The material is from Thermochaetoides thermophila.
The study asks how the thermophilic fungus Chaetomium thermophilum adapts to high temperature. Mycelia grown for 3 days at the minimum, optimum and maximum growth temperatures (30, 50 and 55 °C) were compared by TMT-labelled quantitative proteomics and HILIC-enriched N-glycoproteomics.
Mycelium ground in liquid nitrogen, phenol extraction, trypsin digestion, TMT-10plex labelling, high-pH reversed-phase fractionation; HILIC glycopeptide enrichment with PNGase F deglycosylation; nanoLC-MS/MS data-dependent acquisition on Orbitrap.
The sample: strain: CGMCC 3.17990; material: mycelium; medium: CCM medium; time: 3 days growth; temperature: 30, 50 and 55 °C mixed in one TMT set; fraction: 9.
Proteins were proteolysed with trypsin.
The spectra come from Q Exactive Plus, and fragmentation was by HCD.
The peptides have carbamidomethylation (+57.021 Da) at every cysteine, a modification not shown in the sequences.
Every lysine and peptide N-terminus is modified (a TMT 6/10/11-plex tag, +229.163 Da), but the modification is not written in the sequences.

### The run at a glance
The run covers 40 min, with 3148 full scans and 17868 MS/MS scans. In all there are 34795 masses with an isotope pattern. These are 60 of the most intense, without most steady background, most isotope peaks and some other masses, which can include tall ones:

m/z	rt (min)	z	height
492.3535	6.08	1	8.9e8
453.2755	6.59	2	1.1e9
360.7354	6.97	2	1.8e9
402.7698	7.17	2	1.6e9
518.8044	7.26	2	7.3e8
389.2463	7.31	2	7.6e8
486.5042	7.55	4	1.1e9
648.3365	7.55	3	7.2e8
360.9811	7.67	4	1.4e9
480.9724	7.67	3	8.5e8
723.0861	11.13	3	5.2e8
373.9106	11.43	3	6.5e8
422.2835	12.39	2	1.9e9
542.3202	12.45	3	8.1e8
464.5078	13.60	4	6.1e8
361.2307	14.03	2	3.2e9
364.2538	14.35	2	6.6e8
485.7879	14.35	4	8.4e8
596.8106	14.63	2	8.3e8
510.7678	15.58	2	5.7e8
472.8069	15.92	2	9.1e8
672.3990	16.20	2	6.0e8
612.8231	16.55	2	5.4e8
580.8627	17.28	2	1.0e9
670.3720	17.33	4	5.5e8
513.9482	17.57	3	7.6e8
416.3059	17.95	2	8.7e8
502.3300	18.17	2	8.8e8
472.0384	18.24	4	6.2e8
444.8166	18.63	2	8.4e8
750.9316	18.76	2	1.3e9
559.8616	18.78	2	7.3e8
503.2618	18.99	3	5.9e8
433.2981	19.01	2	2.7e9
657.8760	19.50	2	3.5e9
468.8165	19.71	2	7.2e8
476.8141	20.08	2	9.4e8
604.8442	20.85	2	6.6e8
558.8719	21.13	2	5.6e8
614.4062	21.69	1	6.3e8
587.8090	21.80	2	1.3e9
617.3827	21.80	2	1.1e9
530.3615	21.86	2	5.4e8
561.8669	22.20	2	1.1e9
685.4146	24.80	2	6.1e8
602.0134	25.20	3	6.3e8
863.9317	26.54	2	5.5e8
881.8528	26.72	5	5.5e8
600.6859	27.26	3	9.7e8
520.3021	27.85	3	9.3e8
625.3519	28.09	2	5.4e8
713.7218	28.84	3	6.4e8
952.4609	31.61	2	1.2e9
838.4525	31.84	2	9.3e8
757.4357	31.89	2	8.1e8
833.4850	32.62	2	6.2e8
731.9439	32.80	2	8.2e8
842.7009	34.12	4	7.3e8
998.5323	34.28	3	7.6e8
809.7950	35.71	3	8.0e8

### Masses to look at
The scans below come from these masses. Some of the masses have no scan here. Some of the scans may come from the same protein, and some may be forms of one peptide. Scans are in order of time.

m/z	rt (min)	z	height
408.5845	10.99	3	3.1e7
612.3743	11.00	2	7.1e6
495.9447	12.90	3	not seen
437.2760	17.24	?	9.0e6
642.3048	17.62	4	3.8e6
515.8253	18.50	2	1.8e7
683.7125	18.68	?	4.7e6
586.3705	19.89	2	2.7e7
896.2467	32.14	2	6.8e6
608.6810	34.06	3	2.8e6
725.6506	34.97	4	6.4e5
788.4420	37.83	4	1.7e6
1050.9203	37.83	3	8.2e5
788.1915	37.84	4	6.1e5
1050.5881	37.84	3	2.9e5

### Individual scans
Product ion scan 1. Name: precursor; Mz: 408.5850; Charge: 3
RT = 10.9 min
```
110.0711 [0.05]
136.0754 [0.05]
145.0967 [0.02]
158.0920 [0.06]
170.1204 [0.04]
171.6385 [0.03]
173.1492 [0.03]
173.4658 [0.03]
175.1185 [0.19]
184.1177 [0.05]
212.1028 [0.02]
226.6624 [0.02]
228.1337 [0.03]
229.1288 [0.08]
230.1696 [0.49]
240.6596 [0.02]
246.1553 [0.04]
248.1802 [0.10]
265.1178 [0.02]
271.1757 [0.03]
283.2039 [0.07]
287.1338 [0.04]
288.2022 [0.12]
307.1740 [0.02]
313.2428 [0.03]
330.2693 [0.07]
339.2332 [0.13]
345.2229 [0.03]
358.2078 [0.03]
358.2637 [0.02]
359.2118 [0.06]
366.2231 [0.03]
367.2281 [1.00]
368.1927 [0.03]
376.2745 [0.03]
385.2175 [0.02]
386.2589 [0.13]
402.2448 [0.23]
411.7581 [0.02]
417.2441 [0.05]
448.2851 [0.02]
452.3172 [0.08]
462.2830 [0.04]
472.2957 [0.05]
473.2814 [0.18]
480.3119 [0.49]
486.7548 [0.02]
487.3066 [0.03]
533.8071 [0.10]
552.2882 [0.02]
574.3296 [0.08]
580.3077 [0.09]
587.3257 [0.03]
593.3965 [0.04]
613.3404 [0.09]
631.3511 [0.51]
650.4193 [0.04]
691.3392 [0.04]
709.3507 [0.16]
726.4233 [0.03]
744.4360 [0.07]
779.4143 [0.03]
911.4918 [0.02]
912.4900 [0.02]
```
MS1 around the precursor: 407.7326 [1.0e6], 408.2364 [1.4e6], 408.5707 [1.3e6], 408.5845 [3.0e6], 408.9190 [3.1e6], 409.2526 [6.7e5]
Matched peaks:
* 175.1185 = y1
* 246.1553 = y2
* 345.2229 = y3
* 402.2448 = y4
* 473.2814 = y5
* 574.3296 = y6
* 631.3511 = y7
* 744.4360 = y8
* 367.2281 = b1
* 184.1177 = b1^2+
* 480.3119 = b2
* 240.6596 = b2^2+
* 593.3965 = b3
* 650.4193 = b4
* 411.7581 = b6^2+
* 158.0920 = y1-NH3
* 229.1288 = y2-NH3
* 385.2175 = y4-NH3
* 613.3404 = y7-H2O
* 307.1740 = y7-H2O^2+
* 726.4233 = y8-H2O
* 339.2332 = a1
* 452.3172 = a2
* 228.1337 = int(AGV)
* 287.1338 = int(GTAG)
* 110.0711 = imm(H)
* 230.1696 = whole tag
Proposed sequence: HIIGTAGVAR
Reliability: 0.99

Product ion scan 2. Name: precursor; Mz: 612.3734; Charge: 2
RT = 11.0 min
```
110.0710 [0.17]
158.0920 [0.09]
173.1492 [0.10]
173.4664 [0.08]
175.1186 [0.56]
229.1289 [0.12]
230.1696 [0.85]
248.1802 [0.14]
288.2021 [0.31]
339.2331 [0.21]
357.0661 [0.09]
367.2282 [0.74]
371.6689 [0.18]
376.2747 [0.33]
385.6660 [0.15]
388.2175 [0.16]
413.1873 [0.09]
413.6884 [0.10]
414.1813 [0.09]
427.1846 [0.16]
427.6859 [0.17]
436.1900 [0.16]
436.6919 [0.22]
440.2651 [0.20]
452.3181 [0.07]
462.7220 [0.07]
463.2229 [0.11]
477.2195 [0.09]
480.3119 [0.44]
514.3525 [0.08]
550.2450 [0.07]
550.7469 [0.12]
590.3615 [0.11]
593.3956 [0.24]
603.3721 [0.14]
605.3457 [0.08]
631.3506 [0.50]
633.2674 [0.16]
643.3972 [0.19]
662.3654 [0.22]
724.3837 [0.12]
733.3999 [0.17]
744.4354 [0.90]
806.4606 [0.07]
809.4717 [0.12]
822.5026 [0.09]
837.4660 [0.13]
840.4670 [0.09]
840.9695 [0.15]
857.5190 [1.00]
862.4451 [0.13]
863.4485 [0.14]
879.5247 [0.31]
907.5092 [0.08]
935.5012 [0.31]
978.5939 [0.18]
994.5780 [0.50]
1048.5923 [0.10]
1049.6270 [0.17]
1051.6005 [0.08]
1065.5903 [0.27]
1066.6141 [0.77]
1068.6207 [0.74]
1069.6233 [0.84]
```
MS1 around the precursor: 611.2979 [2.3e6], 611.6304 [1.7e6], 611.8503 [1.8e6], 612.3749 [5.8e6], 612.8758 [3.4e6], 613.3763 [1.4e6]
The same neutral mass as scan 1, at another charge and at about the same time. The peaks in common include scan 1's b1, b2, b3, y1, y7 and y8.
Matched peaks:
* 175.1186 = y1
* 631.3506 = y7
* 744.4354 = y8
* 857.5190 = y9
* 367.2282 = b1
* 480.3119 = b2
* 593.3956 = b3
* 822.5026 = b6
* 879.5247 = b7
* 440.2651 = b7^2+
* 978.5939 = b8
* 1049.6270 = b9
* 158.0920 = y1-NH3
* 229.1289 = y2-NH3
* 339.2331 = a1
* 452.3181 = a2
* 603.3721 = parent-H2O^2+
* 110.0710 = imm(H)
* 230.1696 = whole tag
Proposed sequence: HIIGTAGVAR
Reliability: 0.99

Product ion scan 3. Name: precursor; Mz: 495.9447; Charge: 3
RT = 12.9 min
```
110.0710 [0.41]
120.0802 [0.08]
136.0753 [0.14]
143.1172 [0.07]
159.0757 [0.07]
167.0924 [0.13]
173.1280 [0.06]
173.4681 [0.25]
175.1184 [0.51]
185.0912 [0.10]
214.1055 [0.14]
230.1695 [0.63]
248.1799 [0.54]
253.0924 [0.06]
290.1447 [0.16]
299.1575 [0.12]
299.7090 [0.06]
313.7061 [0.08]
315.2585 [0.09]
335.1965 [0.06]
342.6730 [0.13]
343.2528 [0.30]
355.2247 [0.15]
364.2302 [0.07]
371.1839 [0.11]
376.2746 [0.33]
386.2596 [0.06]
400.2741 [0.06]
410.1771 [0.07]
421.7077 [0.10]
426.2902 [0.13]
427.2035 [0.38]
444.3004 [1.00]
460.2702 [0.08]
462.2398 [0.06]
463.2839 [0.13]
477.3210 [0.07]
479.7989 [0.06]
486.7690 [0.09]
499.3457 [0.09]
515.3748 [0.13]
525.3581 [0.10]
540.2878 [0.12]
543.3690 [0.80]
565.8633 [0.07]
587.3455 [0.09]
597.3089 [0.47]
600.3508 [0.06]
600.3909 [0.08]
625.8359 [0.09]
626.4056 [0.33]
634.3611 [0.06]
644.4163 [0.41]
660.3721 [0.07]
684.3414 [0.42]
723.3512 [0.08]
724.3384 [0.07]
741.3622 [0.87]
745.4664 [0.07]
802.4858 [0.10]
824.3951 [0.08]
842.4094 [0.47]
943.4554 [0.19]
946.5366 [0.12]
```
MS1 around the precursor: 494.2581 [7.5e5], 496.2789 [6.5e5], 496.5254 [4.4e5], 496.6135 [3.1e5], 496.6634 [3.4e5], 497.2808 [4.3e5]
Matched peaks:
* 175.1184 = y1
* 290.1447 = y2
* 427.2035 = y3
* 214.1055 = y3^2+
* 540.2878 = y4
* 597.3089 = y5
* 299.1575 = y5^2+
* 684.3414 = y6
* 342.6730 = y6^2+
* 741.3622 = y7
* 371.1839 = y7^2+
* 842.4094 = y8
* 421.7077 = y8^2+
* 943.4554 = y9
* 343.2528 = b1
* 444.3004 = b2
* 543.3690 = b3
* 644.4163 = b4
* 745.4664 = b5
* 802.4858 = b6
* 946.5366 = b8
* 410.1771 = y3-NH3
* 723.3512 = y7-H2O
* 724.3384 = y7-NH3
* 824.3951 = y8-H2O
* 426.2902 = b2-H2O
* 525.3581 = b3-H2O
* 626.4056 = b4-H2O
* 315.2585 = a1
* 515.3748 = a3
* 159.0757 = int(TG)
* 253.0924 = int(HD)
* 110.0710 = imm(H)
* 230.1695 = whole tag
Proposed sequence: ITVTTGSGLHDR
Reliability: 0.99

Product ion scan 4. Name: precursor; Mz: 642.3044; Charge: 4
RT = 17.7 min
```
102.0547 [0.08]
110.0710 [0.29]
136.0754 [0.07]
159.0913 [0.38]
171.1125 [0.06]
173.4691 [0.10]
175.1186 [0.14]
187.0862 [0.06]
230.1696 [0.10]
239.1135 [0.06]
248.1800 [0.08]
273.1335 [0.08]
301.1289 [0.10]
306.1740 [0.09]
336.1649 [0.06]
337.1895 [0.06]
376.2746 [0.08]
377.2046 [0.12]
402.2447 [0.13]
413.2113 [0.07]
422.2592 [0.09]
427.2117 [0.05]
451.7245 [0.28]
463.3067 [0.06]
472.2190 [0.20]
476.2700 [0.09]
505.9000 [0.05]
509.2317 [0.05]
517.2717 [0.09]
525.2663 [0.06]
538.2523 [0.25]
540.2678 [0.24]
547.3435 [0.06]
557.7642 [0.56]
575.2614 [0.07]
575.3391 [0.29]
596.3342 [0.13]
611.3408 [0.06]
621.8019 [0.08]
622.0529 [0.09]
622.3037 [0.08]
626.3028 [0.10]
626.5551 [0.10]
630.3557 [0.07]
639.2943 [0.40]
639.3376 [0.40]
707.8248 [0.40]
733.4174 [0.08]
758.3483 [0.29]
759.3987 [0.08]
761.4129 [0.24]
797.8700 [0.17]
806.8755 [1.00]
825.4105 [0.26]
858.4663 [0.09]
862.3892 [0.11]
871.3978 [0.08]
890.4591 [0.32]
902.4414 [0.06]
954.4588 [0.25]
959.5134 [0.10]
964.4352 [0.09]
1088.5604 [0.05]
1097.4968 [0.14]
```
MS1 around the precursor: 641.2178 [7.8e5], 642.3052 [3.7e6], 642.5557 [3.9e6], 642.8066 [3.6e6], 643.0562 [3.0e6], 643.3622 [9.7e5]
Matched peaks:
* 175.1186 = y1
* 402.2447 = y3
* 517.2717 = y4
* 337.1895 = y5^2+
* 902.4414 = y7
* 451.7245 = y7^2+
* 557.7642 = y9^2+
* 639.2943 = y10^2+
* 707.8248 = y11^2+
* 472.2190 = y11^3+
* 758.3483 = y12^2+
* 505.9000 = y12^3+
* 806.8755 = y13^2+
* 538.2523 = y13^3+
* 871.3978 = y14^2+
* 964.4352 = y15^2+
* 377.2046 = b1
* 540.2678 = b2
* 639.3376 = b3
* 825.4105 = b4
* 954.4588 = b5
* 1097.4968 = y9-NH3
* 797.8700 = y13-H2O^2+
* 862.3892 = y14-H2O^2+
* 476.2700 = b2-CH4SO
* 575.3391 = b3-CH4SO
* 761.4129 = b4-CH4SO
* 890.4591 = b5-CH4SO
* 1088.5604 = b7-CH4SO
* 611.3408 = a3
* 626.3028 = parent-CH4SO^4+
* 239.1135 = int(TH)
* 273.1335 = int(HY-CO)
* 301.1289 = int(HY)
* 336.1649 = int(PTH)
* 102.0547 = imm(E)
* 110.0710 = imm(H)
* 136.0754 = imm(Y)
* 159.0913 = imm(W)
* 230.1696 = whole tag
* 626.5551 = parent-CH4SO^4+ isotope
Proposed sequence: M(+15.99)YVWEPTHYPDNDRDNIR
Reliability: 0.99
Further peaks fit a co-eluting peptide: GHTAPCLTVELSPTGR [z=3] - b4 596.3342, y6 630.3557, y7 759.3987, y8 858.4663, y9 959.5134

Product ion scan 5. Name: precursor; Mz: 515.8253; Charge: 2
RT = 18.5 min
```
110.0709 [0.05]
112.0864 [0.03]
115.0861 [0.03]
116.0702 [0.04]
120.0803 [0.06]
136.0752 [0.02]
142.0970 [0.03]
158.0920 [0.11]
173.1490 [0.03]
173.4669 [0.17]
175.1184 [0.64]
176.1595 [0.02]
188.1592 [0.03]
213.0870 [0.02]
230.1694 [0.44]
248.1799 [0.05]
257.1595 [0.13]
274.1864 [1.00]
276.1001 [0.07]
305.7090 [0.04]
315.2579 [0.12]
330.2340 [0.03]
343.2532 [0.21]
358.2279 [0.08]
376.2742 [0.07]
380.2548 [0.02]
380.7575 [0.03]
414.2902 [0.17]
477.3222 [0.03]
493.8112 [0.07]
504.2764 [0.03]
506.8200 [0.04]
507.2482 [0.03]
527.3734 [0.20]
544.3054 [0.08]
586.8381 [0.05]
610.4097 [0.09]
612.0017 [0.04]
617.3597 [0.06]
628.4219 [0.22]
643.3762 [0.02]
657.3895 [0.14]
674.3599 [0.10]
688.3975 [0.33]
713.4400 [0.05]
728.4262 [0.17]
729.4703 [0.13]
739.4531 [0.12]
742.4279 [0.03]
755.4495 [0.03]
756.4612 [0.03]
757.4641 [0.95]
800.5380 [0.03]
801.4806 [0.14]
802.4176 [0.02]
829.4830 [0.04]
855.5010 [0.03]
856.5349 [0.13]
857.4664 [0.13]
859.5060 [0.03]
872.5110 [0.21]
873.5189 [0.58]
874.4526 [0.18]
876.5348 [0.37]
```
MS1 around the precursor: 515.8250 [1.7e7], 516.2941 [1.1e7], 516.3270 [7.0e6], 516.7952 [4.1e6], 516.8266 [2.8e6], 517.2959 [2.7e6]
Matched peaks:
* 175.1184 = y1
* 274.1864 = y2
* 504.2764 = y4
* 617.3597 = y5
* 688.3975 = y6
* 343.2532 = b1
* 414.2902 = b2
* 527.3734 = b3
* 628.4219 = b4
* 757.4641 = b5
* 856.5349 = b6
* 158.0920 = y1-NH3
* 257.1595 = y2-NH3
* 610.4097 = b4-H2O
* 739.4531 = b5-H2O
* 315.2579 = a1
* 729.4703 = a5
* 506.8200 = parent-H2O^2+
* 112.0864 = imm(R-NH3)
* 230.1694 = whole tag
Proposed sequence: IAITEVR
Reliability: 0.99

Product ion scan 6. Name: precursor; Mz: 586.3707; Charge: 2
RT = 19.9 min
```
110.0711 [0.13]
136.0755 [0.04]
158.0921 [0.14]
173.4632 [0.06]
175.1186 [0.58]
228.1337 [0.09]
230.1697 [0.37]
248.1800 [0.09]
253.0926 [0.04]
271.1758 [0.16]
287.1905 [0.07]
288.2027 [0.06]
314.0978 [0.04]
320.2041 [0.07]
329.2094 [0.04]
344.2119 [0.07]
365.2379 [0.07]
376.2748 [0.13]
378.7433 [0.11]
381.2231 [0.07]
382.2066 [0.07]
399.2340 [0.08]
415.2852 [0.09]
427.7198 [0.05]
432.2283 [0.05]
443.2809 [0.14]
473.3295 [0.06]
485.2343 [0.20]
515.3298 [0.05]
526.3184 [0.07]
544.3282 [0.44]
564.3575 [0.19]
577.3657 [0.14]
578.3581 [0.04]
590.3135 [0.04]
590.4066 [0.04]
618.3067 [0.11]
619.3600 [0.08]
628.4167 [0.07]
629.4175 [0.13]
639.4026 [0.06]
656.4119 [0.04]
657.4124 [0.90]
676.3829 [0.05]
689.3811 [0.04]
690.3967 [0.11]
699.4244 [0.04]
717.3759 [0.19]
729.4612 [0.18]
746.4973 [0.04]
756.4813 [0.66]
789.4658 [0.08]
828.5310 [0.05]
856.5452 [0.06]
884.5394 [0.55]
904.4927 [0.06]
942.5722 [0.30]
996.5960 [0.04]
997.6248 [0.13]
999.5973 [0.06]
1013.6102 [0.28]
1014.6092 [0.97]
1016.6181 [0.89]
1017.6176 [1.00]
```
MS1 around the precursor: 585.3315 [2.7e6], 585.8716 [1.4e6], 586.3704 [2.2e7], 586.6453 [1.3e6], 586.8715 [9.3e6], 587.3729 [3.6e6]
Matched peaks:
* 175.1186 = y1
* 288.2027 = y2
* 515.3298 = y4
* 628.4167 = y5
* 729.4612 = y6
* 365.2379 = y6^2+
* 828.5310 = y7
* 287.1905 = b1
* 344.2119 = b2
* 443.2809 = b3
* 544.3282 = b4
* 657.4124 = b5
* 756.4813 = b6
* 884.5394 = b7
* 997.6248 = b8
* 158.0921 = y1-NH3
* 271.1758 = y2-NH3
* 399.2340 = y3-NH3
* 526.3184 = b4-H2O
* 639.4026 = b5-H2O
* 415.2852 = a3
* 629.4175 = a5
* 856.5452 = a7
* 577.3657 = parent-H2O^2+
* 228.1337 = int(VQ)
* 230.1697 = whole tag
Proposed sequence: GGVTIVQLR
Reliability: 0.99

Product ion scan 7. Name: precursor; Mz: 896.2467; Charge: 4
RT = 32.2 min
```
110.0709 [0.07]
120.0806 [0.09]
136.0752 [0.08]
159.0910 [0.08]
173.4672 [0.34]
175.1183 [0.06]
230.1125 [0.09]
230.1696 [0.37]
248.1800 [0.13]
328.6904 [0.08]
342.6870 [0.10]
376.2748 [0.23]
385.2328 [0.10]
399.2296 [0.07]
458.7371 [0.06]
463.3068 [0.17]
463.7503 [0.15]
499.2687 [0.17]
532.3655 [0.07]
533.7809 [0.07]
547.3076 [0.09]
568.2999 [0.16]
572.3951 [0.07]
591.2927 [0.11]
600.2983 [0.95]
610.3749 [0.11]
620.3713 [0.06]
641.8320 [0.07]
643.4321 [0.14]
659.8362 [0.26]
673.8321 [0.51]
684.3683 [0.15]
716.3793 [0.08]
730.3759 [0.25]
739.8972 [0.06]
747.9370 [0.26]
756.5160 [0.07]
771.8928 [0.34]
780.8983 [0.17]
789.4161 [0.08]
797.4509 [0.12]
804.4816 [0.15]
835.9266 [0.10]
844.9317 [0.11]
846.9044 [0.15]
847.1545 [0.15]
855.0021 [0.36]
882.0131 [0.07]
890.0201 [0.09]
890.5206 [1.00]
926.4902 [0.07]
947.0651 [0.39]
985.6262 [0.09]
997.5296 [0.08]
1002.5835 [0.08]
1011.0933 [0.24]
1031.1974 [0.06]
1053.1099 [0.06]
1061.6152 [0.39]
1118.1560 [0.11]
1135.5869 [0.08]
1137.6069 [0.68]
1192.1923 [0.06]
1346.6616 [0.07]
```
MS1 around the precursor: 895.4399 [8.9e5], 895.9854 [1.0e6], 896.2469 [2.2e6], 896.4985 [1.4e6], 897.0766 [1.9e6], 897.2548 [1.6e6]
Matched peaks:
* 376.2748 = y1
* 463.3068 = y2
* 610.3749 = y3
* 1137.6069 = y9
* 747.9370 = y10^2+
* 804.4816 = y11^2+
* 855.0021 = y12^2+
* 890.5206 = y13^2+
* 947.0651 = y14^2+
* 1011.0933 = y15^2+
* 1061.6152 = y16^2+
* 1118.1560 = y17^2+
* 547.3076 = b3
* 684.3683 = b4
* 342.6870 = b4^2+
* 797.4509 = b5
* 399.2296 = b5^2+
* 926.4902 = b6
* 463.7503 = b6^2+
* 997.5296 = b7
* 499.2687 = b7^2+
* 600.2983 = b9^2+
* 1346.6616 = b10
* 673.8321 = b10^2+
* 730.3759 = b11^2+
* 780.8983 = b12^2+
* 844.9317 = b13^2+
* 882.0131 = y13-NH3^2+
* 1002.5835 = y15-NH3^2+
* 1053.1099 = y16-NH3^2+
* 620.3713 = b4-CH4SO
* 533.7809 = b8-H2O^2+
* 1135.5869 = b9-CH4SO
* 591.2927 = b9-H2O^2+
* 771.8928 = b12-H2O^2+
* 835.9266 = b13-H2O^2+
* 230.1125 = int(TQ)
* 572.3951 = int(TLK)
* 643.4321 = int(ATLK)
* 110.0709 = imm(H)
* 120.0806 = imm(F)
* 230.1696 = whole tag
Proposed sequence: GIM(+15.99)HIEASDFLTQIATLKPTGSNAFSK at M+1
Reliability: 0.99

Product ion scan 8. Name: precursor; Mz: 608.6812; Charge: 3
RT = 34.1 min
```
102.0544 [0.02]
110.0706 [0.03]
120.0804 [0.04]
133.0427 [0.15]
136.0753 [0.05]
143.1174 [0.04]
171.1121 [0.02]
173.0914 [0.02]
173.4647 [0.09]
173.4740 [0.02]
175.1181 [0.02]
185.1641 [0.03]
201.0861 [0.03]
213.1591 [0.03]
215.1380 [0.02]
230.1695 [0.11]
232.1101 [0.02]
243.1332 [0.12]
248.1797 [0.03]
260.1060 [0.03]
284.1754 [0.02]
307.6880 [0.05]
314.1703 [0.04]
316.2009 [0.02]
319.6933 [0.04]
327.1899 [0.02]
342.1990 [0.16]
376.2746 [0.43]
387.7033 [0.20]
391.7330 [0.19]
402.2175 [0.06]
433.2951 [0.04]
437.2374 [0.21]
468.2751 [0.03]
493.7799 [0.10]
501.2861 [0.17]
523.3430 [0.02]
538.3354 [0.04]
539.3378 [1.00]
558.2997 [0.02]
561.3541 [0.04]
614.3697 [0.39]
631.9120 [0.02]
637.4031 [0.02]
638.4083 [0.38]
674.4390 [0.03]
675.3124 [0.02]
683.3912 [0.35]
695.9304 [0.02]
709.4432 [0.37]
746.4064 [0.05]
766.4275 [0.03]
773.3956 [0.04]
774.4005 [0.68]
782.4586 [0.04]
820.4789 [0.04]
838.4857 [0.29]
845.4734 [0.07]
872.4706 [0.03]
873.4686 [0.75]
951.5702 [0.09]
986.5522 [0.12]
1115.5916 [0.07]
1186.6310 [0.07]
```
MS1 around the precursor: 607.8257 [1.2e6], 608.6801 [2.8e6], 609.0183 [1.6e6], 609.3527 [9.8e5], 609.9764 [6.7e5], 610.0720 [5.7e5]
Matched peaks:
* 376.2746 = y1
* 539.3378 = y2
* 638.4083 = y3
* 709.4432 = y4
* 838.4857 = y5
* 951.5702 = y6
* 402.2175 = b2
* 501.2861 = b3
* 614.3697 = b4
* 774.4005 = b5
* 873.4686 = b6
* 986.5522 = b7
* 1115.5916 = b8
* 1186.6310 = b9
* 820.4789 = y5-H2O
* 746.4064 = a5
* 845.4734 = a6
* 143.1174 = int(AV-CO)
* 171.1121 = int(AV)
* 173.0914 = int(EA-CO)
* 185.1641 = int(VI-CO)
* 201.0861 = int(EA)
* 213.1591 = int(VI)
* 215.1380 = int(LE-CO)
* 232.1101 = int(CV-CO)
* 243.1332 = int(LE)
* 260.1060 = int(CV)
* 314.1703 = int(LEA)
* 342.1990 = int(VLE)
* 102.0544 = imm(E)
* 133.0427 = imm(C(cam))
* 136.0753 = imm(Y)
* 230.1695 = whole tag
Proposed sequence: GDVICVLEAVYK
Reliability: 0.99

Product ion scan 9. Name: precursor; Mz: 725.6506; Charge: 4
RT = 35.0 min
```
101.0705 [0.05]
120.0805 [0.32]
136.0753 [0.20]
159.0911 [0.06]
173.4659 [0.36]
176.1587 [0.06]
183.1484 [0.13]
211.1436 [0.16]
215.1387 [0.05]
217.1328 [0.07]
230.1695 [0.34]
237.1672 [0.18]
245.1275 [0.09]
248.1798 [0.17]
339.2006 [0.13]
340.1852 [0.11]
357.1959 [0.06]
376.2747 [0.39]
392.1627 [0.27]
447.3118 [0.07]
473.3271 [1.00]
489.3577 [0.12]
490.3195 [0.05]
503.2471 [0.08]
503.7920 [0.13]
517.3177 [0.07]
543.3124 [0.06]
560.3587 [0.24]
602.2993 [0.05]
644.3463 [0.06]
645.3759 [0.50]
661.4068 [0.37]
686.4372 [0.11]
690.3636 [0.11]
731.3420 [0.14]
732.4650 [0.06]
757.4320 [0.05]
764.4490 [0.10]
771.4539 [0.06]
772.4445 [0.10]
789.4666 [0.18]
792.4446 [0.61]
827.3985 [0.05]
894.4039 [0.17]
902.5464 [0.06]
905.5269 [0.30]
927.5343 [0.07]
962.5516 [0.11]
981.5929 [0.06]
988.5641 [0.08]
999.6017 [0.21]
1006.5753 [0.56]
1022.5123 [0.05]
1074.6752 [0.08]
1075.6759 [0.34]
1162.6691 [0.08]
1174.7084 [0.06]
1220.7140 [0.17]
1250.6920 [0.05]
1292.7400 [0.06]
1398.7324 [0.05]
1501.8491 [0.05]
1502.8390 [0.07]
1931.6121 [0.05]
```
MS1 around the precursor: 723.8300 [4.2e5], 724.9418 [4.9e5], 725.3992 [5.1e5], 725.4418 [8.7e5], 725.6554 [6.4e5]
Matched peaks:
* 376.2747 = y1
* 473.3271 = y2
* 237.1672 = y2^2+
* 560.3587 = y3
* 661.4068 = y4
* 789.4666 = y5
* 902.5464 = y6
* 999.6017 = y7
* 1162.6691 = y8
* 1501.8491 = y11
* 517.3177 = b3
* 645.3759 = b4
* 792.4446 = b5
* 905.5269 = b6
* 1006.5753 = b7
* 1250.6920 = b9
* 771.4539 = y5-H2O
* 772.4445 = y5-NH3
* 981.5929 = y7-H2O
* 988.5641 = b7-H2O
* 764.4490 = a5
* 183.1484 = int(PL-CO)
* 211.1436 = int(PL)
* 215.1387 = int(LT)
* 217.1328 = int(PF-CO)
* 245.1275 = int(PF)
* 339.2006 = int(PLQ)
* 340.1852 = int(PLE)
* 392.1627 = int(PFM(+15.99))
* 503.2471 = int(PLEY)
* 602.2993 = int(PFM(+15.99)PL)
* 731.3420 = int(PFM(+15.99)PLE)
* 101.0705 = imm(Q)
* 120.0805 = imm(F)
* 136.0753 = imm(Y)
* 230.1695 = whole tag
Proposed sequence: SLSQFLTPFM(+15.99)PLEYPLQTSPK at M+1
Reliability: 0.99

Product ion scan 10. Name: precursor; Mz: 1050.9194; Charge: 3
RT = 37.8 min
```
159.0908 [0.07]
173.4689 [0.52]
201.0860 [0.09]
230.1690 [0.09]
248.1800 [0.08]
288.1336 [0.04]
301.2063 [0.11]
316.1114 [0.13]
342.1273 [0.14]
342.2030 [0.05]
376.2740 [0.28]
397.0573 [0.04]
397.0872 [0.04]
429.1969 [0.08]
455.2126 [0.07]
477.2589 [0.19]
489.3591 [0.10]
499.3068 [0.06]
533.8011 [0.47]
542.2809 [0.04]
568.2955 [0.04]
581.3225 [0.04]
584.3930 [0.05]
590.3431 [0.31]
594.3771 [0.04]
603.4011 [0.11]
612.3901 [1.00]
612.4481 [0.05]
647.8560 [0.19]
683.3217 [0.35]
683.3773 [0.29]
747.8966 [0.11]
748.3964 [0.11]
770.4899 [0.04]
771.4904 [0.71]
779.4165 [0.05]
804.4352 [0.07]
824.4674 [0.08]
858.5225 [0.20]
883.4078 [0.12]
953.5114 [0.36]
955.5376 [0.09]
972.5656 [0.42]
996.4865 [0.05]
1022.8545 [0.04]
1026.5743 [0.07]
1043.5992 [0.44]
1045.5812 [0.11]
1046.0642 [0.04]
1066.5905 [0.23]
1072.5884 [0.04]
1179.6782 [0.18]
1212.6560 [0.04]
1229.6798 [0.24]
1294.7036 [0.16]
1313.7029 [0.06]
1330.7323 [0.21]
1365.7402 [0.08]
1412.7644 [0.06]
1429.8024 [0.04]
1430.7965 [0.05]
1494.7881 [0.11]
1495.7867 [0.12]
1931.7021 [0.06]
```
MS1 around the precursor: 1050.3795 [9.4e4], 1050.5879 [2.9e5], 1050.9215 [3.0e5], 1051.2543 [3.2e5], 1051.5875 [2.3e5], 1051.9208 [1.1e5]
Matched peaks:
* 376.2740 = y1
* 489.3591 = y2
* 603.4011 = y3
* 771.4904 = y5
* 858.5225 = y6
* 972.5656 = y7
* 1043.5992 = y8
* 1229.6798 = y9
* 1330.7323 = y10
* 1429.8024 = y11
* 301.2063 = b1
* 499.3068 = b3
* 612.3901 = b4
* 824.4674 = b6
* 953.5114 = b7
* 1066.5905 = b8
* 1179.6782 = b9
* 1294.7036 = b10
* 1365.7402 = b11
* 1494.7881 = b12
* 955.5376 = y7-NH3
* 1026.5743 = y8-NH3
* 1212.6560 = y9-NH3
* 1313.7029 = y10-NH3
* 1412.7644 = y11-NH3
* 594.3771 = b4-H2O
* 584.3930 = a4
* 201.0860 = int(AE)
* 288.1336 = int(TW)
* 316.1114 = int(DAE)
* 342.1273 = int(PDE)
* 342.2030 = int(LLD)
* 429.1969 = int(LDAE)
* 455.2126 = int(IPDE)
* 568.2955 = int(PDELL)
* 683.3217 = int(PDELLD)
* 159.0908 = imm(W)
* 230.1690 = whole tag
* 1430.7965 = y11 isotope
* 1495.7867 = b12 isotope
Proposed sequence: APTIPDELLDAEILVTWANSPANLK at M+1
Reliability: 0.99

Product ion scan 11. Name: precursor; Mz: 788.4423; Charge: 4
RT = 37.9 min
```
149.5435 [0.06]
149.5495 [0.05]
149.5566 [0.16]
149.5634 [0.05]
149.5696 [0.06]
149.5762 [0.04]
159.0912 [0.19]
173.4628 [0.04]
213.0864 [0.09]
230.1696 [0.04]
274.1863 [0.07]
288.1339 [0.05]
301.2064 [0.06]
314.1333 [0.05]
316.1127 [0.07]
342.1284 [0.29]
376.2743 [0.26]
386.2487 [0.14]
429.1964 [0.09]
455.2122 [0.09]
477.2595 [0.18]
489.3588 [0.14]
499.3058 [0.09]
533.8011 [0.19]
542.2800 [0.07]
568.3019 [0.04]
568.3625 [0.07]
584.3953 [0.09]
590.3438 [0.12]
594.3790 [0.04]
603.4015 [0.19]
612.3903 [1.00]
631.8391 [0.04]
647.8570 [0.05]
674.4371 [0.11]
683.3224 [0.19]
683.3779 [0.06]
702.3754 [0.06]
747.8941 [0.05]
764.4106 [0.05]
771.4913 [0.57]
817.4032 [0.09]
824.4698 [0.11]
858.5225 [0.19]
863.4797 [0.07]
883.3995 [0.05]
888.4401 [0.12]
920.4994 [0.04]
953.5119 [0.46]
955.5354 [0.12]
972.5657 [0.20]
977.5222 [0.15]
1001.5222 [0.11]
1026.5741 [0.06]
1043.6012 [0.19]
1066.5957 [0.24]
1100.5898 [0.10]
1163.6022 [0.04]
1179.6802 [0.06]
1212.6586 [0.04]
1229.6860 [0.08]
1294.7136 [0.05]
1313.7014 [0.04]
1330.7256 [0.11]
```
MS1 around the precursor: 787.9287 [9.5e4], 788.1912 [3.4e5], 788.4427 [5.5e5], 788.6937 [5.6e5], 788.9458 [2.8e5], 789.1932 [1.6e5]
Matched peaks:
* 376.2743 = y1
* 489.3588 = y2
* 603.4015 = y3
* 674.4371 = y4
* 771.4913 = y5
* 386.2487 = y5^2+
* 858.5225 = y6
* 972.5657 = y7
* 1043.6012 = y8
* 1229.6860 = y9
* 1330.7256 = y10
* 301.2064 = b1
* 499.3058 = b3
* 612.3903 = b4
* 824.4698 = b6
* 953.5119 = b7
* 1066.5957 = b8
* 1179.6802 = b9
* 1294.7136 = b10
* 955.5354 = y7-NH3
* 1026.5741 = y8-NH3
* 1212.6586 = y9-NH3
* 1313.7014 = y10-NH3
* 977.5222 = y16-NH3^2+
* 594.3790 = b4-H2O
* 584.3953 = a4
* 213.0864 = int(PD)
* 288.1339 = int(TW)
* 316.1127 = int(DAE)
* 342.1284 = int(PDE)
* 429.1964 = int(LDAE)
* 455.2122 = int(IPDE)
* 683.3224 = int(PDELLD)
* 159.0912 = imm(W)
* 230.1696 = whole tag
Proposed sequence: APTIPDELLDAEILVTWANSPANLK at M+1
Reliability: 0.99

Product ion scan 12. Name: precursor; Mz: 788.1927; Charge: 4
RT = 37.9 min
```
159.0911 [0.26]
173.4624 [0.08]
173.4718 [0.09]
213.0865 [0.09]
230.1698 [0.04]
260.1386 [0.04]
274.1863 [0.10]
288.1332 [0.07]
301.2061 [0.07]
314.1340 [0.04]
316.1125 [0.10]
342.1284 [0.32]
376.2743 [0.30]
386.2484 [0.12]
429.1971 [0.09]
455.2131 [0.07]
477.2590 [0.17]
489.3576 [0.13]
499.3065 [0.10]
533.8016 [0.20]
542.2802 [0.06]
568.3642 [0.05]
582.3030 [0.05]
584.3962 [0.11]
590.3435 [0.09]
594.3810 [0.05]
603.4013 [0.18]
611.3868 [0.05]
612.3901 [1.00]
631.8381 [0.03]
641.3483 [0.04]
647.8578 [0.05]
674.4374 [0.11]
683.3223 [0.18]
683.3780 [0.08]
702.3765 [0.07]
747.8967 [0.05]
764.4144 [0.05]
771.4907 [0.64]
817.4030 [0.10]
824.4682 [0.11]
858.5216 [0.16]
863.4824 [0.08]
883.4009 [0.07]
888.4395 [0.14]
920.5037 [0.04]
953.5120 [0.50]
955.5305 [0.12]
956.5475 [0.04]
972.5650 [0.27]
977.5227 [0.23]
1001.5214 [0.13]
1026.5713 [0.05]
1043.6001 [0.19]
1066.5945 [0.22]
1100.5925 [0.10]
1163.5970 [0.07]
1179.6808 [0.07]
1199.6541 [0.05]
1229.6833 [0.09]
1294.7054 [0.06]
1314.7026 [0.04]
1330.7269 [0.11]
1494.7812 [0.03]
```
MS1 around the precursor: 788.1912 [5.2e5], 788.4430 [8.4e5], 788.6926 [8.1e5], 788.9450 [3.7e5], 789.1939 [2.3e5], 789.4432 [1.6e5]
Matched peaks:
* 376.2743 = y1
* 489.3576 = y2
* 603.4013 = y3
* 674.4374 = y4
* 771.4907 = y5
* 386.2484 = y5^2+
* 858.5216 = y6
* 972.5650 = y7
* 1043.6001 = y8
* 1229.6833 = y9
* 1330.7269 = y10
* 301.2061 = b1
* 499.3065 = b3
* 612.3901 = b4
* 824.4682 = b6
* 953.5120 = b7
* 1066.5945 = b8
* 1179.6808 = b9
* 1294.7054 = b10
* 1494.7812 = b12
* 955.5305 = y7-NH3
* 1026.5713 = y8-NH3
* 977.5227 = y16-NH3^2+
* 594.3810 = b4-H2O
* 584.3962 = a4
* 213.0865 = int(PD)
* 260.1386 = int(TW-CO)
* 288.1332 = int(TW)
* 316.1125 = int(DAE)
* 342.1284 = int(PDE)
* 429.1971 = int(LDAE)
* 455.2131 = int(IPDE)
* 683.3223 = int(PDELLD)
* 159.0911 = imm(W)
* 230.1698 = whole tag
Proposed sequence: APTIPDELLDAEILVTWANSPANLK
Reliability: 0.99
Further peaks fit a co-eluting peptide: NFATTVGGWVVLADALEDVR [z=3] - y2 274.1863, y6 702.3765, b5 764.4144, y7 817.4030, b6 863.4824, y8 888.4395, b7 920.5037, y9 1001.5214, y10 1100.5925, b9 1163.5970, y11 1199.6541

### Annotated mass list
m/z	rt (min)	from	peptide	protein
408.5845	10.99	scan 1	HIIGTAGVAR	Thiamine biosynthetic bifunctional enzyme-like protein (G0S545)
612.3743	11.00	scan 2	HIIGTAGVAR	Thiamine biosynthetic bifunctional enzyme-like protein (G0S545)
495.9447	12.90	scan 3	ITVTTGSGLHDR	D-isomer specific 2-hydroxyacid dehydrogenase NAD-binding domain-containing protein (G0SEP8)
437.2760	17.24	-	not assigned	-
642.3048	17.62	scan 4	M(+15.99)YVWEPTHYPDNDRDNIR	Cholesterol oxidase (G0S7F7)
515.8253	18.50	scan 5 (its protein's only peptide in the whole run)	IAITEVR	Putative acetoacetyl-CoA protein (G0S843) (rests on one peptide)
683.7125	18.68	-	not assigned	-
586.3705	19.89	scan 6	GGVTIVQLR	Thiamine biosynthetic bifunctional enzyme-like protein (G0S545)
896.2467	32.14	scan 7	GIM(+15.99)HIEASDFLTQIATLKPTGSNAFSK at M+1	Cholesterol oxidase (G0S7F7)
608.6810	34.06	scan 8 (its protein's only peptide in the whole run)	GDVICVLEAVYK	Class E vacuolar protein-sorting machinery protein HSE1 (G0SAH4) (rests on one peptide)
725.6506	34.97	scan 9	SLSQFLTPFM(+15.99)PLEYPLQTSPK at M+1	Cholesterol oxidase (G0S7F7)
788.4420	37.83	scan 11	APTIPDELLDAEILVTWANSPANLK at M+1	D-isomer specific 2-hydroxyacid dehydrogenase NAD-binding domain-containing protein (G0SEP8)
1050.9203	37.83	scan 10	APTIPDELLDAEILVTWANSPANLK at M+1	D-isomer specific 2-hydroxyacid dehydrogenase NAD-binding domain-containing protein (G0SEP8)
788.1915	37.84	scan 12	APTIPDELLDAEILVTWANSPANLK	D-isomer specific 2-hydroxyacid dehydrogenase NAD-binding domain-containing protein (G0SEP8)
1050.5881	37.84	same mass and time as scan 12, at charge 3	APTIPDELLDAEILVTWANSPANLK	D-isomer specific 2-hydroxyacid dehydrogenase NAD-binding domain-containing protein (G0SEP8)

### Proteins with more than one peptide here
- Scans 1, 2 and 6: 2 peptides of Thiamine biosynthetic bifunctional enzyme-like protein (CTHT_0024040, G0S545, Chaetomium thermophilum). These scans cover residues 57-65 and 168-177 of its 546 residues.
- Scans 3, 10, 11 and 12: 2 peptides of D-isomer specific 2-hydroxyacid dehydrogenase NAD-binding domain-containing protein (CTHT_0064520, G0SEP8, Chaetomium thermophilum). These scans cover residues 31-55 and 87-98 of its 316 residues.
- Scans 4, 7 and 9: 3 peptides of Cholesterol oxidase (CTHT_0027980, G0S7F7, Chaetomium thermophilum). These scans cover residues 912-938, 953-973 and 997-1014 of its 1364 residues.